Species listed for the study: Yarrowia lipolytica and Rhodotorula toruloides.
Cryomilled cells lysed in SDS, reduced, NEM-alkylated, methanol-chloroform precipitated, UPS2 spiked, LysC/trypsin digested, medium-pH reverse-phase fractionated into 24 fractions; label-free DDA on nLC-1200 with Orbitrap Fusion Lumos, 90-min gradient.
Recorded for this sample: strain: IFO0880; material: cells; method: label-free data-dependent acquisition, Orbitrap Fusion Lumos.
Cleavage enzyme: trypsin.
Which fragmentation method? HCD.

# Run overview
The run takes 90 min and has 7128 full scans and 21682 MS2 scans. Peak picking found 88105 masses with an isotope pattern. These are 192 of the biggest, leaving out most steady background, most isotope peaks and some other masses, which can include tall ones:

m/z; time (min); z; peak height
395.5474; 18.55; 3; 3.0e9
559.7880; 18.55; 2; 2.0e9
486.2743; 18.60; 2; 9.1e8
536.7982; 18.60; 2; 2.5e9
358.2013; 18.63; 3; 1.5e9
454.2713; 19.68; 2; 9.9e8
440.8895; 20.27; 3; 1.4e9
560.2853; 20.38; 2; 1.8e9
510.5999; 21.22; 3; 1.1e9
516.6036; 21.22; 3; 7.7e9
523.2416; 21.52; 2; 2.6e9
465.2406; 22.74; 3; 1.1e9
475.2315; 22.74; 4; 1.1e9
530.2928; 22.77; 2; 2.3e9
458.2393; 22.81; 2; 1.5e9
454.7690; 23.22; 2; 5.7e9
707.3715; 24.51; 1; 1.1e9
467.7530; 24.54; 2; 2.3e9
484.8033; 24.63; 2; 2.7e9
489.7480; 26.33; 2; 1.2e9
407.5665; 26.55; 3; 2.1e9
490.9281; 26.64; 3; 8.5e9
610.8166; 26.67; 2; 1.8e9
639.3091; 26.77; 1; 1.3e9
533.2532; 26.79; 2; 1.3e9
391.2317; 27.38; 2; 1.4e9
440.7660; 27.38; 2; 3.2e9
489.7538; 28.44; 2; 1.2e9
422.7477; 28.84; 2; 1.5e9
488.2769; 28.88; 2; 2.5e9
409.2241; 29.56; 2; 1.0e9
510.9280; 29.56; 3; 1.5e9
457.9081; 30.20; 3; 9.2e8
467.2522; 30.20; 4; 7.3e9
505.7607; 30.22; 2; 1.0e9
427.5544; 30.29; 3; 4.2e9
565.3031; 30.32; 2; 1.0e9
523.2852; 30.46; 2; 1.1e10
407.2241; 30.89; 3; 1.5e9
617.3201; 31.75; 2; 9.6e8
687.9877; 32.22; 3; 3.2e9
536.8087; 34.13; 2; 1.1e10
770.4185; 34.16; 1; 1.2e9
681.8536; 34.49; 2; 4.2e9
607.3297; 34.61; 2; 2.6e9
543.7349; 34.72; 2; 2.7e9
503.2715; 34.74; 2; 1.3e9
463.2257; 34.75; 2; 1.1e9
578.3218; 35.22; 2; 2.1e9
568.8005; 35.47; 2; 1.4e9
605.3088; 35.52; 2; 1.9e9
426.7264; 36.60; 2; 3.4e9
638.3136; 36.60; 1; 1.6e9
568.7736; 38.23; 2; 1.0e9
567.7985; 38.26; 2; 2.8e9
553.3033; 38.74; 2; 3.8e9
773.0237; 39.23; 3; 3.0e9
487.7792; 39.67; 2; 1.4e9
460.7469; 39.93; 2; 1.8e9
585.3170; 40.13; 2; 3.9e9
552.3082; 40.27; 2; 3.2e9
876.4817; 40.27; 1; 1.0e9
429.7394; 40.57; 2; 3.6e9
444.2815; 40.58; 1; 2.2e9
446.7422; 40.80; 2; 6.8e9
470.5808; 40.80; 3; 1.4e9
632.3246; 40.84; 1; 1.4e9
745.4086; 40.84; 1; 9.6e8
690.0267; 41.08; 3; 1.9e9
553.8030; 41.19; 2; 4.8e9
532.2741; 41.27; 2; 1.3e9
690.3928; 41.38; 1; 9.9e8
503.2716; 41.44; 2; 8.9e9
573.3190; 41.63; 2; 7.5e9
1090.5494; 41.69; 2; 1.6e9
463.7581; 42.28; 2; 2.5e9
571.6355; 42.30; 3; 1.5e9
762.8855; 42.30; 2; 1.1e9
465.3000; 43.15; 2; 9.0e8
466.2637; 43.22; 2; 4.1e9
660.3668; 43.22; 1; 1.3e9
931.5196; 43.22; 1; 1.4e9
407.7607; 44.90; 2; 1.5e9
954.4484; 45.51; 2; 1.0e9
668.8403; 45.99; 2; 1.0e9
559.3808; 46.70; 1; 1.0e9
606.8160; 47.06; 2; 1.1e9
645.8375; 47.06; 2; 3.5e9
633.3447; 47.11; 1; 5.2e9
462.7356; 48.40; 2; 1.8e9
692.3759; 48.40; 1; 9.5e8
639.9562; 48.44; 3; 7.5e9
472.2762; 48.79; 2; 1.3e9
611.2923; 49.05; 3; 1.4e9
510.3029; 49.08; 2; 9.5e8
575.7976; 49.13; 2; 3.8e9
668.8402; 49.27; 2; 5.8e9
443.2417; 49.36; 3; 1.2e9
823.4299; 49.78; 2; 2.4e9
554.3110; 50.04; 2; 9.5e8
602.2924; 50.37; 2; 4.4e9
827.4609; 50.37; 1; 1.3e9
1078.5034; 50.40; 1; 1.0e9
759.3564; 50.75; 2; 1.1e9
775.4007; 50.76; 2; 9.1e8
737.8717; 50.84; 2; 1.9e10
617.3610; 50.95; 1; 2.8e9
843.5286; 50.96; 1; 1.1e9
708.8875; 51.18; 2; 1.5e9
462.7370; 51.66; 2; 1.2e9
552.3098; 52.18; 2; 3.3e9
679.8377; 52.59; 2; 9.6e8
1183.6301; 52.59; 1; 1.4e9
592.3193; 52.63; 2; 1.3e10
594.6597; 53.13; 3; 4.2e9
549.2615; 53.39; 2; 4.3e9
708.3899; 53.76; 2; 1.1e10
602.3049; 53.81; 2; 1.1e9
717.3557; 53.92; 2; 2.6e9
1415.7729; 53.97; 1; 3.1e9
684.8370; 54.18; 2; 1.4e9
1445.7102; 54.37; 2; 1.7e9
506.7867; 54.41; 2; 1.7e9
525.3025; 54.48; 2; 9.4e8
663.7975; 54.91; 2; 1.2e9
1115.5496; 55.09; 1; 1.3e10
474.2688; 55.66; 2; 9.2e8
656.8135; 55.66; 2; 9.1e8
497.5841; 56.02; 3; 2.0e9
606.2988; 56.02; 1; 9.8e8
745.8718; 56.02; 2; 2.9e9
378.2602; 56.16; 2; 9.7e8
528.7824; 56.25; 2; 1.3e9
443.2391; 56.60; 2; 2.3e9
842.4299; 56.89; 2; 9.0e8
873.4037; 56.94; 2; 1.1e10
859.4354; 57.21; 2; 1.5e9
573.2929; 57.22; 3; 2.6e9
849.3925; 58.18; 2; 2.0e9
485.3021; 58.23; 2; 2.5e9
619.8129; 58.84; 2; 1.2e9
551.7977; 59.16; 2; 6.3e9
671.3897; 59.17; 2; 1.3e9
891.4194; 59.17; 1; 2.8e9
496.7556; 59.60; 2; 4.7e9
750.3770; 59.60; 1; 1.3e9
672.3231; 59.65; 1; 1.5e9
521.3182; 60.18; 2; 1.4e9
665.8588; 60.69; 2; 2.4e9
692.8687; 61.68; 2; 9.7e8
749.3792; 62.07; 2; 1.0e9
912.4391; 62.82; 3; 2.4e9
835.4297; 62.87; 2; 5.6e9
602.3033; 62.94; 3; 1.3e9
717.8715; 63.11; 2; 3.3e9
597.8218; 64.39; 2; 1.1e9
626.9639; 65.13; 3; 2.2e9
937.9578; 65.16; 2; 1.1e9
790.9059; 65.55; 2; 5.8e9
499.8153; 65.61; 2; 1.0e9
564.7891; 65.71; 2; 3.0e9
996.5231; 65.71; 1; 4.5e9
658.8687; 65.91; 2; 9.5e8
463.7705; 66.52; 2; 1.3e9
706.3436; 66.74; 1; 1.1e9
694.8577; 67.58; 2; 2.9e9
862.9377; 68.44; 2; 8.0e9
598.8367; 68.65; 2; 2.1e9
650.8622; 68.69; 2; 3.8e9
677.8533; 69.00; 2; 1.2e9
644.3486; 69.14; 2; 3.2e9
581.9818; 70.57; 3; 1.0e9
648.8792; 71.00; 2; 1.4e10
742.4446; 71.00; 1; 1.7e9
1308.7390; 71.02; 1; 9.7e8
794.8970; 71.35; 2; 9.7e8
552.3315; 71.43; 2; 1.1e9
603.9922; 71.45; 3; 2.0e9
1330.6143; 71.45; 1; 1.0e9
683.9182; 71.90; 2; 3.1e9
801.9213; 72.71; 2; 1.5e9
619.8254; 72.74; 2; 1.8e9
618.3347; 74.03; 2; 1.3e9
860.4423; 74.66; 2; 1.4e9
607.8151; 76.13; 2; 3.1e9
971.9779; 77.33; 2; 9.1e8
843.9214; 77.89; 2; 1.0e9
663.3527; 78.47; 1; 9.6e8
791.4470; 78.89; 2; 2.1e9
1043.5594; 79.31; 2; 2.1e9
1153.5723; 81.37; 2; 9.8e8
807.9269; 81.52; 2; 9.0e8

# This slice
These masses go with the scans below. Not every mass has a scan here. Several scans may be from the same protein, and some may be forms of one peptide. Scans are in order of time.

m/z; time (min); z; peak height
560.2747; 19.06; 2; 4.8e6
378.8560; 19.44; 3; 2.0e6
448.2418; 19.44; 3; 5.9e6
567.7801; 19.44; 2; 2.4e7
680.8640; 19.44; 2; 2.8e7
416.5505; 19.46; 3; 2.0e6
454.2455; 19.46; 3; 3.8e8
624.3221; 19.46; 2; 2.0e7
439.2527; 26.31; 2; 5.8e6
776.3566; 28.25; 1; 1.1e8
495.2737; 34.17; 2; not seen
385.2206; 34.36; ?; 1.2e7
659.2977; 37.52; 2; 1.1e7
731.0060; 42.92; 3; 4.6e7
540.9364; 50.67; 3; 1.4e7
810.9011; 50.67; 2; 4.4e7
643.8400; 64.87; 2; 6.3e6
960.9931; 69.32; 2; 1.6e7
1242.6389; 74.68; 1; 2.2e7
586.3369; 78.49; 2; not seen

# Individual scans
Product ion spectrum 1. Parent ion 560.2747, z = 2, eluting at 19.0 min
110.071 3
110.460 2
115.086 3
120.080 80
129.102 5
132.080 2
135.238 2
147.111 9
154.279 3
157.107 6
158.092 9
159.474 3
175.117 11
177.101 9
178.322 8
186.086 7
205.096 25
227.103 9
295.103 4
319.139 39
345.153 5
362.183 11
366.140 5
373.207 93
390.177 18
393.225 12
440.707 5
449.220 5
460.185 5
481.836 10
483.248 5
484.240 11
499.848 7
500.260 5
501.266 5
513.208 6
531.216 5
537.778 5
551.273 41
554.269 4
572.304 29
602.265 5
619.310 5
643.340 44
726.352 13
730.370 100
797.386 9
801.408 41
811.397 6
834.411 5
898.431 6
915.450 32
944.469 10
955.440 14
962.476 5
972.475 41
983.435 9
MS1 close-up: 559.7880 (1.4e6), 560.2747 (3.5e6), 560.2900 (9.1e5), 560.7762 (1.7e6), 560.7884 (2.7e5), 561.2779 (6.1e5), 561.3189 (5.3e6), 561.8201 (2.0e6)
Peptide matches:
1. FGNASAAQPEK | 99%
Interpreted peaks: 120.080 is imm F; 129.102 is y(1)-H2O; 147.111 is y(1); 158.092 is internal NA-CO; 177.101 is a(2); 186.086 is internal NA; 205.096 is b(2); 227.103 is internal PE; 319.139 is b(3); 362.183 is a(4); 373.207 is y(3); 390.177 is b(4); 449.220 is y(9)-H2O(2+); 460.185 is b(5)-NH3; 484.240 is y(4)-NH3; 501.266 is y(4); 531.216 is b(6)-NH3; 551.273 is p-H2O(2+); 572.304 is y(5); 643.340 is y(6); 730.370 is y(7); 801.408 is y(8); 898.431 is y(9)-NH3; 915.450 is y(9); 972.475 is y(10)
Probable second peptide in the scan: RQTNPEAFR/2 at m/z 559.79, with 175.117 is y(1); 393.225 is y(3); 500.260 is b(4); 726.352 is b(6); 797.386 is b(7); 834.411 is y(7)

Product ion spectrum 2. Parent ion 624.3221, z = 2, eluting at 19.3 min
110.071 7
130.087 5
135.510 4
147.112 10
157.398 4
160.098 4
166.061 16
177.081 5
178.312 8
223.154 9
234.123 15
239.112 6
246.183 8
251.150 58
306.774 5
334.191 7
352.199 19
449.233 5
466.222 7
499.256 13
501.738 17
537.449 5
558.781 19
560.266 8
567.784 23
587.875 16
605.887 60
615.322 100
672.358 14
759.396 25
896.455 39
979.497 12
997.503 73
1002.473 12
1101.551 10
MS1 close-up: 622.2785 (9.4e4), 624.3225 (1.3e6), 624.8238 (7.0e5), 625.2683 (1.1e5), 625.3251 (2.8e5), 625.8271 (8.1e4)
Peptide matches:
1. IHTHSPEEAVK | 99%
Interpreted peaks: 110.071 is imm H; 130.087 is y(1)-NH3; 147.112 is y(1); 223.154 is a(2); 246.183 is y(2); 251.150 is b(2); 334.191 is b(3)-H2O; 352.199 is b(3); 466.222 is b(8)(2+); 499.256 is y(9)(2+); 501.738 is b(9)(2+); 558.781 is y(10)-H2O(2+); 567.784 is y(10)(2+); 615.322 is p-H2O(2+); 672.358 is y(6); 759.396 is y(7); 896.455 is y(8); 979.497 is y(9)-H2O; 997.503 is y(9); 1002.473 is b(9); 1101.551 is b(10)

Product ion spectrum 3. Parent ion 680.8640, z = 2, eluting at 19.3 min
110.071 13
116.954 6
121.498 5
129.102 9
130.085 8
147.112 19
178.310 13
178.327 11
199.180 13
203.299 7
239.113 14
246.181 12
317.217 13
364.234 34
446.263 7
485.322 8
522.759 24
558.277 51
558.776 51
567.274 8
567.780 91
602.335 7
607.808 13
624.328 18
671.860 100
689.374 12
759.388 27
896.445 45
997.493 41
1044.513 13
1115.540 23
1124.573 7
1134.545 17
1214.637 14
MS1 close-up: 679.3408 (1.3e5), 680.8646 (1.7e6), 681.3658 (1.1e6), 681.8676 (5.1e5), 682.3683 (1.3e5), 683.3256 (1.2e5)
Relative to scan 2, the neutral mass is about 113.08 Da heavier. The two peak together, so the shorter may have broken off the longer in the ion source. Shared peaks include scan 2's y(1), y(2), y(7), y(8), y(9) and y(10)(2+). Moved by the same mass, divided by the ion's charge: that scan's b(2) to 364.234 (b(3) here), b(8)(2+) to 522.759 (b(9)(2+) here), b(9) to 1115.540 (b(10) here), b(9)(2+) to 558.277 (b(10)(2+) here).
Peptide matches:
1. IIHTHSPEEAVK | 99%
Interpreted peaks: 110.071 is imm H; 129.102 is y(1)-H2O; 130.085 is y(1)-NH3; 147.112 is y(1); 199.180 is a(2); 239.113 is internal HT; 246.181 is y(2); 317.217 is y(3); 364.234 is b(3); 446.263 is y(4); 522.759 is b(9)(2+); 558.277 is b(10)(2+); 558.776 is y(10)-H2O(2+); 567.780 is y(10)(2+); 602.335 is b(5); 607.808 is b(11)(2+); 624.328 is y(11)(2+); 671.860 is p-H2O(2+); 689.374 is b(6); 759.388 is y(7); 896.445 is y(8); 997.493 is y(9); 1044.513 is b(9); 1115.540 is b(10); 1134.545 is y(10)

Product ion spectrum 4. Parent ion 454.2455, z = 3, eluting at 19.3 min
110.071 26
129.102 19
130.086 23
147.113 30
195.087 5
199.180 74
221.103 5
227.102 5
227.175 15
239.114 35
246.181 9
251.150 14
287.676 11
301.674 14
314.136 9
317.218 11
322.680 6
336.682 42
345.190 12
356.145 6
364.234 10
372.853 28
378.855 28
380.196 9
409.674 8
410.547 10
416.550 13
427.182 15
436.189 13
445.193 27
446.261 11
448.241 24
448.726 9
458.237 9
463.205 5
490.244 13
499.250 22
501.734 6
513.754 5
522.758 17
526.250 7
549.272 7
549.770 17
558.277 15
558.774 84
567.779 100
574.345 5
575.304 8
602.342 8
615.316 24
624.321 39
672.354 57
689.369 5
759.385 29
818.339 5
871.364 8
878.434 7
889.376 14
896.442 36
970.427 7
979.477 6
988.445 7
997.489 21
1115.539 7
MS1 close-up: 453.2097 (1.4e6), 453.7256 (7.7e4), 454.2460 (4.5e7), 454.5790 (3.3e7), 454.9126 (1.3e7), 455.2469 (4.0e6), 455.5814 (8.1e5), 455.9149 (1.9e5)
Same neutral mass as scan 3, in a different charge state and at about the same time. Shared peaks include that scan's y(2), y(3), y(4), y(7), y(8), y(9), y(10)(2+) and y(11)(2+).
Peptide matches:
1. IIHTHSPEEAVK | 99%
Interpreted peaks: 110.071 is imm H; 129.102 is y(1)-H2O; 130.086 is y(1)-NH3; 147.113 is y(1); 199.180 is a(2); 221.103 is internal HT-H2O; 227.102 is internal PE; 227.175 is b(2); 239.114 is internal HT; 246.181 is y(2); 251.150 is internal IH; 301.674 is b(5)(2+); 314.136 is internal SPE; 317.218 is y(3); 336.682 is y(6)(2+); 345.190 is b(6)(2+); 356.145 is internal PEE; 364.234 is b(3); 378.855 is y(10)(3+); 380.196 is y(7)(2+); 416.550 is y(11)(3+); 427.182 is internal PEEA; 446.261 is y(4); 448.241 is p-H2O(3+); 448.726 is y(8)(2+); 458.237 is b(8)(2+); 463.205 is internal HTHS; 490.244 is y(9)-H2O(2+); 499.250 is y(9)(2+); 513.754 is b(9)-H2O(2+); 522.758 is b(9)(2+); 526.250 is internal PEEAV; 549.272 is b(10)-H2O(2+); 558.277 is b(10)(2+); 558.774 is y(10)-H2O(2+); 567.779 is y(10)(2+); 574.345 is a(5); 575.304 is y(5); 602.342 is b(5); 615.316 is y(11)-H2O(2+); 624.321 is y(11)(2+); 672.354 is y(6); 689.369 is b(6); 759.385 is y(7); 878.434 is y(8)-H2O; 896.442 is y(8); 979.477 is y(9)-H2O; 997.489 is y(9); 1115.539 is b(10)

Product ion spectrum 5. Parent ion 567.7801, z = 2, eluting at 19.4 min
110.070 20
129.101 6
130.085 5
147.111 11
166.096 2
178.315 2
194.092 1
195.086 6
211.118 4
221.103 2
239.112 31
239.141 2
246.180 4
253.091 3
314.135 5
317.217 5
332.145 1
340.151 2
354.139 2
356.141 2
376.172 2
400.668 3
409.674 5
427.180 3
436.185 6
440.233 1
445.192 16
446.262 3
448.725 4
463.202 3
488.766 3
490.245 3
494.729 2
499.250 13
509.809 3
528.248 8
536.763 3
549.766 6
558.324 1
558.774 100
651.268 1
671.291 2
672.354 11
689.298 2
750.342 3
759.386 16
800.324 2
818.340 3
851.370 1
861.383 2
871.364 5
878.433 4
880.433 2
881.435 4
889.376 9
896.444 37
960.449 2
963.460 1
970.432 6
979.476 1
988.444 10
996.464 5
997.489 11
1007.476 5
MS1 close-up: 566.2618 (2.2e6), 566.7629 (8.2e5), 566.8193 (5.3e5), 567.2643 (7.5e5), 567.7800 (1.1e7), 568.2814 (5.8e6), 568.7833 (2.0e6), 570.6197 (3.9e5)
Compared with scan 2, the neutral mass is about 113.08 Da lighter. The two peak together, so the shorter may have broken off the longer in the ion source. The peaks in common include that scan's y(1), y(2), y(6), y(7), y(8), y(9) and y(9)(2+). Moved by the same mass, divided by the ion's charge: scan 2's b(3) to 239.112 (b(2) here), b(8)(2+) to 409.674 (b(7)(2+) here), b(9) to 889.376 (b(8) here), b(9)(2+) to 445.192 (b(8)(2+) here), b(10) to 988.444 (b(9) here).
Peptide matches:
1. HTHSPEEAVK | 99%
Interpreted peaks: 110.070 is imm H; 129.101 is y(1)-H2O; 130.085 is y(1)-NH3; 147.111 is y(1); 211.118 is a(2); 221.103 is b(2)-H2O; 239.112 is b(2); 246.180 is y(2); 314.135 is internal SPE; 317.217 is y(3); 356.141 is internal PEE; 376.172 is b(3); 400.668 is b(7)-H2O(2+); 409.674 is b(7)(2+); 427.180 is internal PEEA; 436.185 is b(8)-H2O(2+); 445.192 is b(8)(2+); 446.262 is y(4); 448.725 is y(8)(2+); 463.202 is b(4); 490.245 is y(9)-H2O(2+); 494.729 is b(9)(2+); 499.250 is y(9)(2+); 558.774 is p-H2O(2+); 671.291 is b(6)-H2O; 672.354 is y(6); 689.298 is b(6); 759.386 is y(7); 800.324 is b(7)-H2O; 818.340 is b(7); 861.383 is a(8); 871.364 is b(8)-H2O; 878.433 is y(8)-H2O; 889.376 is b(8); 896.444 is y(8); 960.449 is a(9); 970.432 is b(9)-H2O; 979.476 is y(9)-H2O; 988.444 is b(9); 997.489 is y(9)

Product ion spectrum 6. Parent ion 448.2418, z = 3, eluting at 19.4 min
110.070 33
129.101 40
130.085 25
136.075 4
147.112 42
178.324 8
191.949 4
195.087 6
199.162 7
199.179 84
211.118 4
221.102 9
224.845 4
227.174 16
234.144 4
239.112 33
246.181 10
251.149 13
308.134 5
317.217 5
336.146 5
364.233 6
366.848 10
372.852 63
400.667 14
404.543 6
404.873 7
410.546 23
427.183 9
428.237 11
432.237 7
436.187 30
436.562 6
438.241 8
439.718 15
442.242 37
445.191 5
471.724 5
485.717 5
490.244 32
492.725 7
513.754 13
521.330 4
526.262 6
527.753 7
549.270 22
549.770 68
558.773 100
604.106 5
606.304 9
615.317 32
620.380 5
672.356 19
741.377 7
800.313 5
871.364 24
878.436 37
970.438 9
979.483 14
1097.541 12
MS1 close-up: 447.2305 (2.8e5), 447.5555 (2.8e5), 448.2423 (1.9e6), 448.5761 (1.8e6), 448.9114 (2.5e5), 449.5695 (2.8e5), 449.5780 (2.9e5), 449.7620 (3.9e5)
Against scan 3, the neutral mass is about 18.01 Da lighter. Shared peaks include that scan's b(3), y(1), y(2) and y(3). Moved by the same mass, divided by the ion's charge: that scan's b(9)(2+) to 513.754, b(10) to 1097.541, b(10)(2+) to 549.270, y(7) to 741.377, y(8) to 878.436.
Peptide matches:
1. IIHTHS[Dehydrated]PEEAVK | 85%
Interpreted peaks: 110.070 is imm H; 129.101 is y(1)-H2O; 130.085 is y(1)-NH3; 147.112 is y(1); 199.179 is a(2); 211.118 is internal HT-CO; 221.102 is internal HT-H2O; 227.174 is b(2); 239.112 is internal HT; 246.181 is y(2); 251.149 is internal IH; 308.134 is internal THS[Dehydrated]; 317.217 is y(3); 364.233 is b(3); 372.852 is y(10)(3+); 410.546 is y(11)(3+); 427.183 is internal PEEA; 439.718 is y(8)(2+); 442.242 is p-H2O(3+); 445.191 is internal HTHS[Dehydrated]; 490.244 is y(9)(2+); 513.754 is b(9)(2+); 549.270 is b(10)(2+); 549.770 is y(10)-H2O(2+); 558.773 is y(10)(2+); 615.317 is y(11)(2+); 672.356 is y(6); 741.377 is y(7); 878.436 is y(8); 979.483 is y(9); 1097.541 is b(10)

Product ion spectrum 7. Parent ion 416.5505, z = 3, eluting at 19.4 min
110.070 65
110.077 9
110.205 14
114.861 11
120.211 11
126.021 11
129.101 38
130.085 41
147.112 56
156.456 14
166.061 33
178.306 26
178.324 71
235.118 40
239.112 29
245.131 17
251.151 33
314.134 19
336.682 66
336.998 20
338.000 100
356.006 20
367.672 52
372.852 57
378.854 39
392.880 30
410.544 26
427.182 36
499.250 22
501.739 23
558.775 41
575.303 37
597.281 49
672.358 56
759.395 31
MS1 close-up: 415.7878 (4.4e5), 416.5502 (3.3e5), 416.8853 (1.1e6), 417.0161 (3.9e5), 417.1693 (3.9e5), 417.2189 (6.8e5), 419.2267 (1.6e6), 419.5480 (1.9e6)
Same neutral mass as scan 2, at another charge and at about the same time. The peaks in common include scan 2's b(2), b(9)(2+), y(1), y(6), y(7) and y(9)(2+).
Peptide matches:
1. IHTHSPEEAVK | 99%
Interpreted peaks: 110.070 is imm H; 129.101 is y(1)-H2O; 130.085 is y(1)-NH3; 147.112 is y(1); 239.112 is internal HT; 245.131 is b(4)(2+); 251.151 is b(2); 314.134 is internal SPE; 336.682 is y(6)(2+); 378.854 is y(10)(3+); 410.544 is p-H2O(3+); 427.182 is internal PEEA; 499.250 is y(9)(2+); 501.739 is b(9)(2+); 558.775 is y(10)-H2O(2+); 575.303 is y(5); 672.358 is y(6); 759.395 is y(7)

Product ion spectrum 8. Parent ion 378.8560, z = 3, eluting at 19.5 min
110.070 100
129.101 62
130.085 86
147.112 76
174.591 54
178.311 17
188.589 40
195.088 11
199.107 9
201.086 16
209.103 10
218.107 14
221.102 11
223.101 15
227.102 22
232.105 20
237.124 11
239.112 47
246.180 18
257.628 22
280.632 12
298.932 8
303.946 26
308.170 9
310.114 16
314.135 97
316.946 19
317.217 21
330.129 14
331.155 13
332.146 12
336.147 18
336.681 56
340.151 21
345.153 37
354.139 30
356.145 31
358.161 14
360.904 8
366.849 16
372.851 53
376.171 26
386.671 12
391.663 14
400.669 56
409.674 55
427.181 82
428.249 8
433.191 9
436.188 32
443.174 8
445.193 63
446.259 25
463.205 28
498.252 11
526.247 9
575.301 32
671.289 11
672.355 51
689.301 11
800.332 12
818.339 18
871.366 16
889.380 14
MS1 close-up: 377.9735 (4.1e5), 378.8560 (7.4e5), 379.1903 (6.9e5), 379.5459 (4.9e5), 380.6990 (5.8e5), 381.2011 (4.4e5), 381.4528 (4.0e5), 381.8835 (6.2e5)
Same neutral mass as scan 5, in a different charge state and at about the same time. Shared peaks include scan 5's b(7)(2+), b(8), b(8)(2+), y(1), y(2), y(3), y(4) and y(6).
Peptide matches:
1. HTHSPEEAVK | 99%
Interpreted peaks: 110.070 is imm H; 129.101 is y(1)-H2O; 130.085 is y(1)-NH3; 147.112 is y(1); 188.589 is b(3)(2+); 199.107 is internal PE-CO; 201.086 is internal EA; 221.102 is b(2)-H2O; 223.101 is b(4)-H2O(2+); 227.102 is internal PE; 232.105 is b(4)(2+); 239.112 is b(2); 246.180 is y(2); 280.632 is b(5)(2+); 314.135 is internal SPE; 317.217 is y(3); 330.129 is internal EEA; 336.147 is b(6)-H2O(2+); 336.681 is y(6)(2+); 345.153 is b(6)(2+); 356.145 is internal PEE; 358.161 is b(3)-H2O; 372.851 is p-H2O(3+); 376.171 is b(3); 400.669 is b(7)-H2O(2+); 409.674 is b(7)(2+); 427.181 is internal PEEA; 428.249 is y(4)-H2O; 436.188 is b(8)-H2O(2+); 443.174 is internal SPEE; 445.193 is b(8)(2+); 446.259 is y(4); 463.205 is b(4); 526.247 is internal PEEAV; 575.301 is y(5); 671.289 is b(6)-H2O; 672.355 is y(6); 689.301 is b(6); 800.332 is b(7)-H2O; 818.339 is b(7); 871.366 is b(8)-H2O; 889.380 is b(8)

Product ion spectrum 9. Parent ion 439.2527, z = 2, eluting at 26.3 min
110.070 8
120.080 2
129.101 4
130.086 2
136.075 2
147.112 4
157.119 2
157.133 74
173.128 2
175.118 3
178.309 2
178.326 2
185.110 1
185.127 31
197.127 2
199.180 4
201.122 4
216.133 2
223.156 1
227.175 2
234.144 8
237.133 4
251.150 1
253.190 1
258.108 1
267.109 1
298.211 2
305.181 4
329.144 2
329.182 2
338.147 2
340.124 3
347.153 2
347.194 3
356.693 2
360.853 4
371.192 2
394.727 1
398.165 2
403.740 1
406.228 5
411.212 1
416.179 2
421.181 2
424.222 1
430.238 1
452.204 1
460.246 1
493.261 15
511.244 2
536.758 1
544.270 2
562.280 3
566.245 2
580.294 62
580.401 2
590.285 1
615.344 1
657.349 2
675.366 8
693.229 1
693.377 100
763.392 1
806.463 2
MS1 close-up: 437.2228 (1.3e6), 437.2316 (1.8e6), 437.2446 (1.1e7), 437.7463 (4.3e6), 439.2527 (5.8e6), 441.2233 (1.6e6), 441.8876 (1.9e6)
Peptide matches:
1. ALLSSTASK | 99%
Interpreted peaks: 129.101 is y(1)-H2O; 130.086 is y(1)-NH3; 147.112 is y(1); 157.133 is a(2); 173.128 is internal LS-CO; 185.127 is b(2); 199.180 is internal LL-CO; 201.122 is internal LS; 216.133 is y(2)-H2O; 227.175 is internal LL; 234.144 is y(2); 298.211 is b(3); 305.181 is y(3); 347.153 is internal SSTA; 347.194 is y(7)(2+); 394.727 is y(8)-H2O(2+); 403.740 is y(8)(2+); 406.228 is y(4); 493.261 is y(5); 562.280 is y(6)-H2O; 580.294 is y(6); 675.366 is y(7)-H2O; 693.377 is y(7); 806.463 is y(8)

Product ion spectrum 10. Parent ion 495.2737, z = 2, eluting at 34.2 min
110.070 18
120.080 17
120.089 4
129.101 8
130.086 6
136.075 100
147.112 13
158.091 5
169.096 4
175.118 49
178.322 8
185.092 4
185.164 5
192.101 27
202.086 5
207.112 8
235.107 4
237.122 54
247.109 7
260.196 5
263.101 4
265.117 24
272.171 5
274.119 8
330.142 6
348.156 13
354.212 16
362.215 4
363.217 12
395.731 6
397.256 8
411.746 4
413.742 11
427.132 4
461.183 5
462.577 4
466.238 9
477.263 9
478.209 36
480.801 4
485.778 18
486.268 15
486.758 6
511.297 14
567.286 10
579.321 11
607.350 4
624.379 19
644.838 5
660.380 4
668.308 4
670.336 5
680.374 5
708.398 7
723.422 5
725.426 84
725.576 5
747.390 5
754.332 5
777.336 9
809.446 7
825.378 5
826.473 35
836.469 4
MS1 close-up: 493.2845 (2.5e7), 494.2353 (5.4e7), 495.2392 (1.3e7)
Peptide matches:
1. YTTLNHIK | 95%
2. YTTLNHLK | 5%
Mass alone cannot separate the I and L versions.
Interpreted peaks (best match): 110.070 is imm H; 129.101 is y(1)-H2O; 130.086 is y(1)-NH3; 136.075 is imm Y; 147.112 is y(1); 237.122 is a(2); 247.109 is b(2)-H2O; 260.196 is y(2); 265.117 is b(2); 348.156 is b(3)-H2O; 354.212 is y(6)-H2O(2+); 363.217 is y(6)(2+); 397.256 is y(3); 413.742 is y(7)(2+); 466.238 is internal TLNH; 486.268 is p-H2O(2+); 486.758 is p-NH3(2+); 511.297 is y(4); 607.350 is y(5)-NH3; 624.379 is y(5); 708.398 is y(6)-NH3; 725.426 is y(6); 809.446 is y(7)-NH3; 826.473 is y(7)

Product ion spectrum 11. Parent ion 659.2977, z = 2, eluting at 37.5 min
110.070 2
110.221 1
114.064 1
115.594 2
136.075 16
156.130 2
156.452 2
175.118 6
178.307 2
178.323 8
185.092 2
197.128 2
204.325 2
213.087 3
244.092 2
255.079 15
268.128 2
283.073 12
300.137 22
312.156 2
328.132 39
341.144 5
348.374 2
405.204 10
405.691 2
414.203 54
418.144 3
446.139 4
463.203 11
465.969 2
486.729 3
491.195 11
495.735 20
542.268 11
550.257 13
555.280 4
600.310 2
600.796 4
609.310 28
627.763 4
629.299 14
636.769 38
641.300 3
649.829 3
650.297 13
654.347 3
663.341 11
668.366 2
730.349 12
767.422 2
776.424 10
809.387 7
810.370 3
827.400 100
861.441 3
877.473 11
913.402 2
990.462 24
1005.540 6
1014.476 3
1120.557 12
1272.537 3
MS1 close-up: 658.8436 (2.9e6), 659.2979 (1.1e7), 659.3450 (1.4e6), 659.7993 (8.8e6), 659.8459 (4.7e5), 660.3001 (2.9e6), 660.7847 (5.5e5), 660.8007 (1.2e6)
Peptide matches:
1. C[Nethylmaleimide]VYPTSHTER | 99%
Interpreted peaks: 110.070 is imm H; 136.075 is imm Y; 175.118 is y(1); 300.137 is a(2); 328.132 is b(2); 405.204 is y(3); 405.691 is y(7)-NH3(2+); 414.203 is y(7)(2+); 463.203 is a(3); 486.729 is y(8)-H2O(2+); 491.195 is b(3); 495.735 is y(8)(2+); 542.268 is y(4); 629.299 is y(5); 650.297 is p-H2O(2+); 730.349 is y(6); 809.387 is y(7)-H2O; 810.370 is y(7)-NH3; 827.400 is y(7); 990.462 is y(8)
Probable second peptide in the scan: VPDQTLISNSSR/2 at m/z 658.84, with 197.128 is b(2); 312.156 is b(3); 550.257 is y(5); 654.347 is b(6); 663.341 is y(6); 776.424 is y(7); 877.473 is y(8); 1120.557 is y(10)

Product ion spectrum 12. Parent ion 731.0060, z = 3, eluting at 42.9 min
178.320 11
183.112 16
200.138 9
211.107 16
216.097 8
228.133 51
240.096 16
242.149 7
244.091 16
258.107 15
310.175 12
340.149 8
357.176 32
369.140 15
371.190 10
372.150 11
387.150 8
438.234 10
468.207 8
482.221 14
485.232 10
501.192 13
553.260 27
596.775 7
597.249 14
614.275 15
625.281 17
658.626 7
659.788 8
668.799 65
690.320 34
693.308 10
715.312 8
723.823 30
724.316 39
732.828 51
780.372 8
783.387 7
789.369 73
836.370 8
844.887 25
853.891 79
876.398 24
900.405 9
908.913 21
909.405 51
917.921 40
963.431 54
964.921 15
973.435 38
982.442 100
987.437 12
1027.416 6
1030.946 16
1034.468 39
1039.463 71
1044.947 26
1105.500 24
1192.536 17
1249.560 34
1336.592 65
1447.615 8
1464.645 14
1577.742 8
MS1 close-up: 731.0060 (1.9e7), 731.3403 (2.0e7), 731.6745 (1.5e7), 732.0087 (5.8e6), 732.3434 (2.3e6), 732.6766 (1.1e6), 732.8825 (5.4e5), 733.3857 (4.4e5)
Peptide matches:
1. INEQELQSGSAASWHDQYK | 99%
Interpreted peaks: 200.138 is a(2); 211.107 is b(2)-NH3; 216.097 is internal QS; 228.133 is b(2); 240.096 is internal EQ-H2O; 242.149 is internal LQ; 244.091 is internal NE; 258.107 is internal EQ; 310.175 is y(2); 340.149 is b(3)-NH3; 357.176 is b(3); 369.140 is internal EQE-H2O; 371.190 is internal QEL; 372.150 is internal NEQ; 387.150 is internal EQE; 438.234 is y(3); 468.207 is b(4)-NH3; 482.221 is y(7)(2+); 485.232 is b(4); 501.192 is internal NEQE; 553.260 is y(4); 596.775 is y(10)(2+); 597.249 is b(5)-NH3; 614.275 is b(5); 625.281 is y(11)(2+); 659.788 is y(12)-H2O(2+); 668.799 is y(12)(2+); 690.320 is y(5); 693.308 is y(18)(3+); 723.823 is y(13)-H2O(2+); 724.316 is y(13)-NH3(2+); 732.828 is y(13)(2+); 780.372 is y(14)-H2O(2+); 789.369 is y(14)(2+); 844.887 is y(15)-H2O(2+); 853.891 is y(15)(2+); 876.398 is y(6); 908.913 is y(16)-H2O(2+); 909.405 is y(16)-NH3(2+); 917.921 is y(16)(2+); 963.431 is y(7); 973.435 is y(17)-H2O(2+); 982.442 is y(17)(2+); 1030.946 is y(18)-NH3(2+); 1034.468 is y(8); 1039.463 is y(18)(2+); 1105.500 is y(9); 1192.536 is y(10); 1249.560 is y(11); 1336.592 is y(12); 1447.615 is y(13)-NH3; 1464.645 is y(13); 1577.742 is y(14)

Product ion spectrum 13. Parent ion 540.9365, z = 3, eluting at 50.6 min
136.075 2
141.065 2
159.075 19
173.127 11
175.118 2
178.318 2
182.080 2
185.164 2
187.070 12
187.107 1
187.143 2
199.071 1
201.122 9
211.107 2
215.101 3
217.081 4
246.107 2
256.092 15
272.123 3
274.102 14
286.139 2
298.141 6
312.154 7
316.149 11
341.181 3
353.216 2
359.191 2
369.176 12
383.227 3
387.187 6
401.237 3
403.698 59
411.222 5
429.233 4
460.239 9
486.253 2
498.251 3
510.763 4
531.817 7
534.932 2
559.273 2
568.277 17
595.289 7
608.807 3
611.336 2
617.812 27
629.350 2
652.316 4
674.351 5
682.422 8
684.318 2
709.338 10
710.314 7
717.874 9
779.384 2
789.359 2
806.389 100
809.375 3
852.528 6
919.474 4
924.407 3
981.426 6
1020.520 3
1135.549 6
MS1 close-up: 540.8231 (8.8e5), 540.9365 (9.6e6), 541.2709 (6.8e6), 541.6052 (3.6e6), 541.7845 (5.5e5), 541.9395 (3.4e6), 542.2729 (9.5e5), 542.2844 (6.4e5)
Peptide matches:
1. DASLVDTLPGGPGHER | 99%
Interpreted peaks: 159.075 is a(2); 173.127 is internal SL-CO; 175.118 is y(1); 187.070 is b(2); 187.107 is internal VD-CO; 199.071 is internal DT-H2O; 201.122 is internal SL; 215.101 is internal VD; 217.081 is internal DT; 246.107 is a(3); 256.092 is b(3)-H2O; 274.102 is b(3); 298.141 is internal VDT-H2O; 316.149 is internal VDT; 359.191 is a(4); 369.176 is b(4)-H2O; 387.187 is b(4); 403.698 is y(8)(2+); 429.233 is internal LVDT; 460.239 is y(9)(2+); 486.253 is b(5); 510.763 is y(10)(2+); 534.932 is p-H2O(3+); 559.273 is y(11)-H2O(2+); 568.277 is y(11)(2+); 595.289 is y(5); 608.807 is y(12)-H2O(2+); 617.812 is y(12)(2+); 652.316 is y(6); 674.351 is y(13)(2+); 684.318 is b(7)-H2O; 709.338 is y(7); 717.874 is y(14)(2+); 789.359 is y(8)-NH3; 806.389 is y(8); 919.474 is y(9); 1020.520 is y(10); 1135.549 is y(11)

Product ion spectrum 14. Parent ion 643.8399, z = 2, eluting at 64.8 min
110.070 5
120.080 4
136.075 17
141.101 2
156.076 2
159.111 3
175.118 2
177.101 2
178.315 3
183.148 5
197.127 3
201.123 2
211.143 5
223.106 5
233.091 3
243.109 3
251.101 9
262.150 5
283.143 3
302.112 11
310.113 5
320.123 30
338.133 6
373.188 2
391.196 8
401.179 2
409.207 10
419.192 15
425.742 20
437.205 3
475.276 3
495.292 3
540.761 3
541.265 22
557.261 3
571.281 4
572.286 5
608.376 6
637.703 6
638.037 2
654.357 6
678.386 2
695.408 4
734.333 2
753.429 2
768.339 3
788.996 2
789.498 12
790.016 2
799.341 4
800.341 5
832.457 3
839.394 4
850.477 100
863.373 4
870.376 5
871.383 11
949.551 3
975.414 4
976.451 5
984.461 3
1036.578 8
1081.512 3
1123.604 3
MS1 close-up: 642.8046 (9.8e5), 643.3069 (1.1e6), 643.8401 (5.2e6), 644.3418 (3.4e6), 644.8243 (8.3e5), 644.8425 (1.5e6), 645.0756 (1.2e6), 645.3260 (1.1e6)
Peptide matches:
1. YSSVPVINALSH | 99%
Interpreted peaks: 110.070 is imm H; 136.075 is imm Y; 156.076 is y(1); 197.127 is internal VP; 201.123 is internal LS; 223.106 is a(2); 233.091 is b(2)-H2O; 243.109 is y(2); 251.101 is b(2); 320.123 is b(3)-H2O; 338.133 is b(3); 409.207 is a(4); 419.192 is b(4)-H2O; 425.742 is y(8)(2+); 437.205 is b(4); 475.276 is y(9)(2+); 495.292 is internal PVINA; 541.265 is y(5); 608.376 is internal PVINAL; 654.357 is y(6); 753.429 is y(7); 832.457 is y(8)-H2O; 850.477 is y(8); 949.551 is y(9); 1036.578 is y(10); 1123.604 is y(11)

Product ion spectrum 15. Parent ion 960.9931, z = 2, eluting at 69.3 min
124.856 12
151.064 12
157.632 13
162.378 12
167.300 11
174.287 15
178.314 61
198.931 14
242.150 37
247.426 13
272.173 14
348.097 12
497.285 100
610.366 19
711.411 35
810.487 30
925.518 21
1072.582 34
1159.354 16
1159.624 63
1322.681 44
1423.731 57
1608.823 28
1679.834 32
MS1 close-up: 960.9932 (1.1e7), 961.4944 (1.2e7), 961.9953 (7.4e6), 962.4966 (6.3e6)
Peptide matches:
1. LQAGQTYSFDVTIPQPR | 99%
Interpreted peaks: 242.150 is b(2); 272.173 is y(2); 497.285 is y(4); 610.366 is y(5); 711.411 is y(6); 810.487 is y(7); 925.518 is y(8); 1072.582 is y(9); 1159.624 is y(10); 1322.681 is y(11); 1423.731 is y(12); 1608.823 is y(14); 1679.834 is y(15)

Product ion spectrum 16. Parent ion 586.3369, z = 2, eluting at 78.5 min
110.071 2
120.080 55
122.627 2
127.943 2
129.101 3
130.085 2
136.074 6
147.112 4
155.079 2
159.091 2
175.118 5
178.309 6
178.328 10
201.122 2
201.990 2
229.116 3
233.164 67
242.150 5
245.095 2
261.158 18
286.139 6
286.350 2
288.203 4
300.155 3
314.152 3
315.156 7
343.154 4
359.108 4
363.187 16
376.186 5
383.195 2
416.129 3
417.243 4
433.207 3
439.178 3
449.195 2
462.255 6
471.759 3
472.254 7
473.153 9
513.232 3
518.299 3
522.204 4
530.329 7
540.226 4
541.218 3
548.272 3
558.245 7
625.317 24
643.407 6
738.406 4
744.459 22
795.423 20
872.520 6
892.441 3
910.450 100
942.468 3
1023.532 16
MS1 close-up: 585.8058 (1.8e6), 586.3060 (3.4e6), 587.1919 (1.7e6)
Peptide matches:
1. ADLQTLLEIR | 99%
Interpreted peaks: 175.118 is y(1); 288.203 is y(2); 300.155 is b(3); 417.243 is y(3); 530.329 is y(4); 625.317 is b(6)-NH3; 643.407 is y(5); 738.406 is b(7)-NH3; 744.459 is y(6); 872.520 is y(7)

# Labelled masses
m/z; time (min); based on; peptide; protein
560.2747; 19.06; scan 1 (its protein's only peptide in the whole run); FGNASAAQPEK; BY PROTMAP: gi|472586485|gb|EMS24004.1| DNA-binding SAP domain containing protein [Rhodosporidium toruloides NP11] gi|647397889|emb|CDR41281.1| RHTO0S06e00276g1_1 [Rhodosporidium toruloides] (A0A0K3C7Z6) (rests on one peptide)
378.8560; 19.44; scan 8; HTHSPEEAVK; ornithine carbamoyltransferase (A0A2T0AE55)
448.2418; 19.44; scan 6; IIHTHS[Dehydrated]PEEAVK; ornithine carbamoyltransferase (A0A2T0AE55)
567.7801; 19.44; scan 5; HTHSPEEAVK; ornithine carbamoyltransferase (A0A2T0AE55)
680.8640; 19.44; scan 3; IIHTHSPEEAVK; ornithine carbamoyltransferase (A0A2T0AE55)
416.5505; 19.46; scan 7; IHTHSPEEAVK; ornithine carbamoyltransferase (A0A2T0AE55)
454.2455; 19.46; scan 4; IIHTHSPEEAVK; ornithine carbamoyltransferase (A0A2T0AE55)
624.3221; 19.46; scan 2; IHTHSPEEAVK; ornithine carbamoyltransferase (A0A2T0AE55)
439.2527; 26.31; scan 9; ALLSSTASK; BY PROTMAP: gi|472583157|gb|EMS20811.1| subtilisin-like protease [Rhodosporidium toruloides NP11] gi|647397380|emb|CDR40356.1| RHTO0S05e02190g1_1 [Rhodosporidium toruloides] (A0A0K3CKB9)
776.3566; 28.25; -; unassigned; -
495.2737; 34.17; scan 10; YTTLNHIK; Coatomer subunit alpha (A0A061BGH0)
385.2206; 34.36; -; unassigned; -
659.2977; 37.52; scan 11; C[Nethylmaleimide]VYPTSHTER; Glycosyltransferase 2 (A0A0K3CQA2)
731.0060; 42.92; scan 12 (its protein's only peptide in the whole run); INEQELQSGSAASWHDQYK; RNA-binding protein Cwf29 (A0A2T0AD93) (rests on one peptide)
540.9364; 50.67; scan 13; DASLVDTLPGGPGHER; Glycosyltransferase 2 (A0A0K3CQA2)
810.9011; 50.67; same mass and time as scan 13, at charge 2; DASLVDTLPGGPGHER; Glycosyltransferase 2 (A0A0K3CQA2)
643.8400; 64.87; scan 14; YSSVPVINALSH; ornithine carbamoyltransferase (A0A2T0AE55)
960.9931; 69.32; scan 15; LQAGQTYSFDVTIPQPR; BY PROTMAP: gi|472583157|gb|EMS20811.1| subtilisin-like protease [Rhodosporidium toruloides NP11] gi|647397380|emb|CDR40356.1| RHTO0S05e02190g1_1 [Rhodosporidium toruloides] (A0A0K3CKB9)
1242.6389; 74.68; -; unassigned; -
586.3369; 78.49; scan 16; ADLQTLLEIR; ornithine carbamoyltransferase (A0A2T0AE55)

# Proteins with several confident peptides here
- Scans 2, 3, 4, 5, 6, 7, 8, 14 and 16: 5 peptides of ornithine carbamoyltransferase (AAT19DRAFT_13302, A0A2T0AE55). These scans cover residues 179-190, 199-208 and 278-289 of its 383 residues.
- Scans 9 and 15: 2 peptides of BY PROTMAP: gi|472583157|gb|EMS20811.1| subtilisin-like protease [Rhodosporidium toruloides NP11] gi|647397380|emb|CDR40356.1| RHTO0S05e02190g1_1 [Rhodosporidium toruloides] (FGENESH: predicted gene_6.449, A0A0K3CKB9). These scans cover residues 627-635 and 745-761 of its 1009 residues.
- Scans 11 and 13: 2 peptides of Glycosyltransferase 2 (FGENESH: predicted gene_10.59, A0A0K3CQA2). These scans cover residues 362-371 and 985-1000 of its 1208 residues.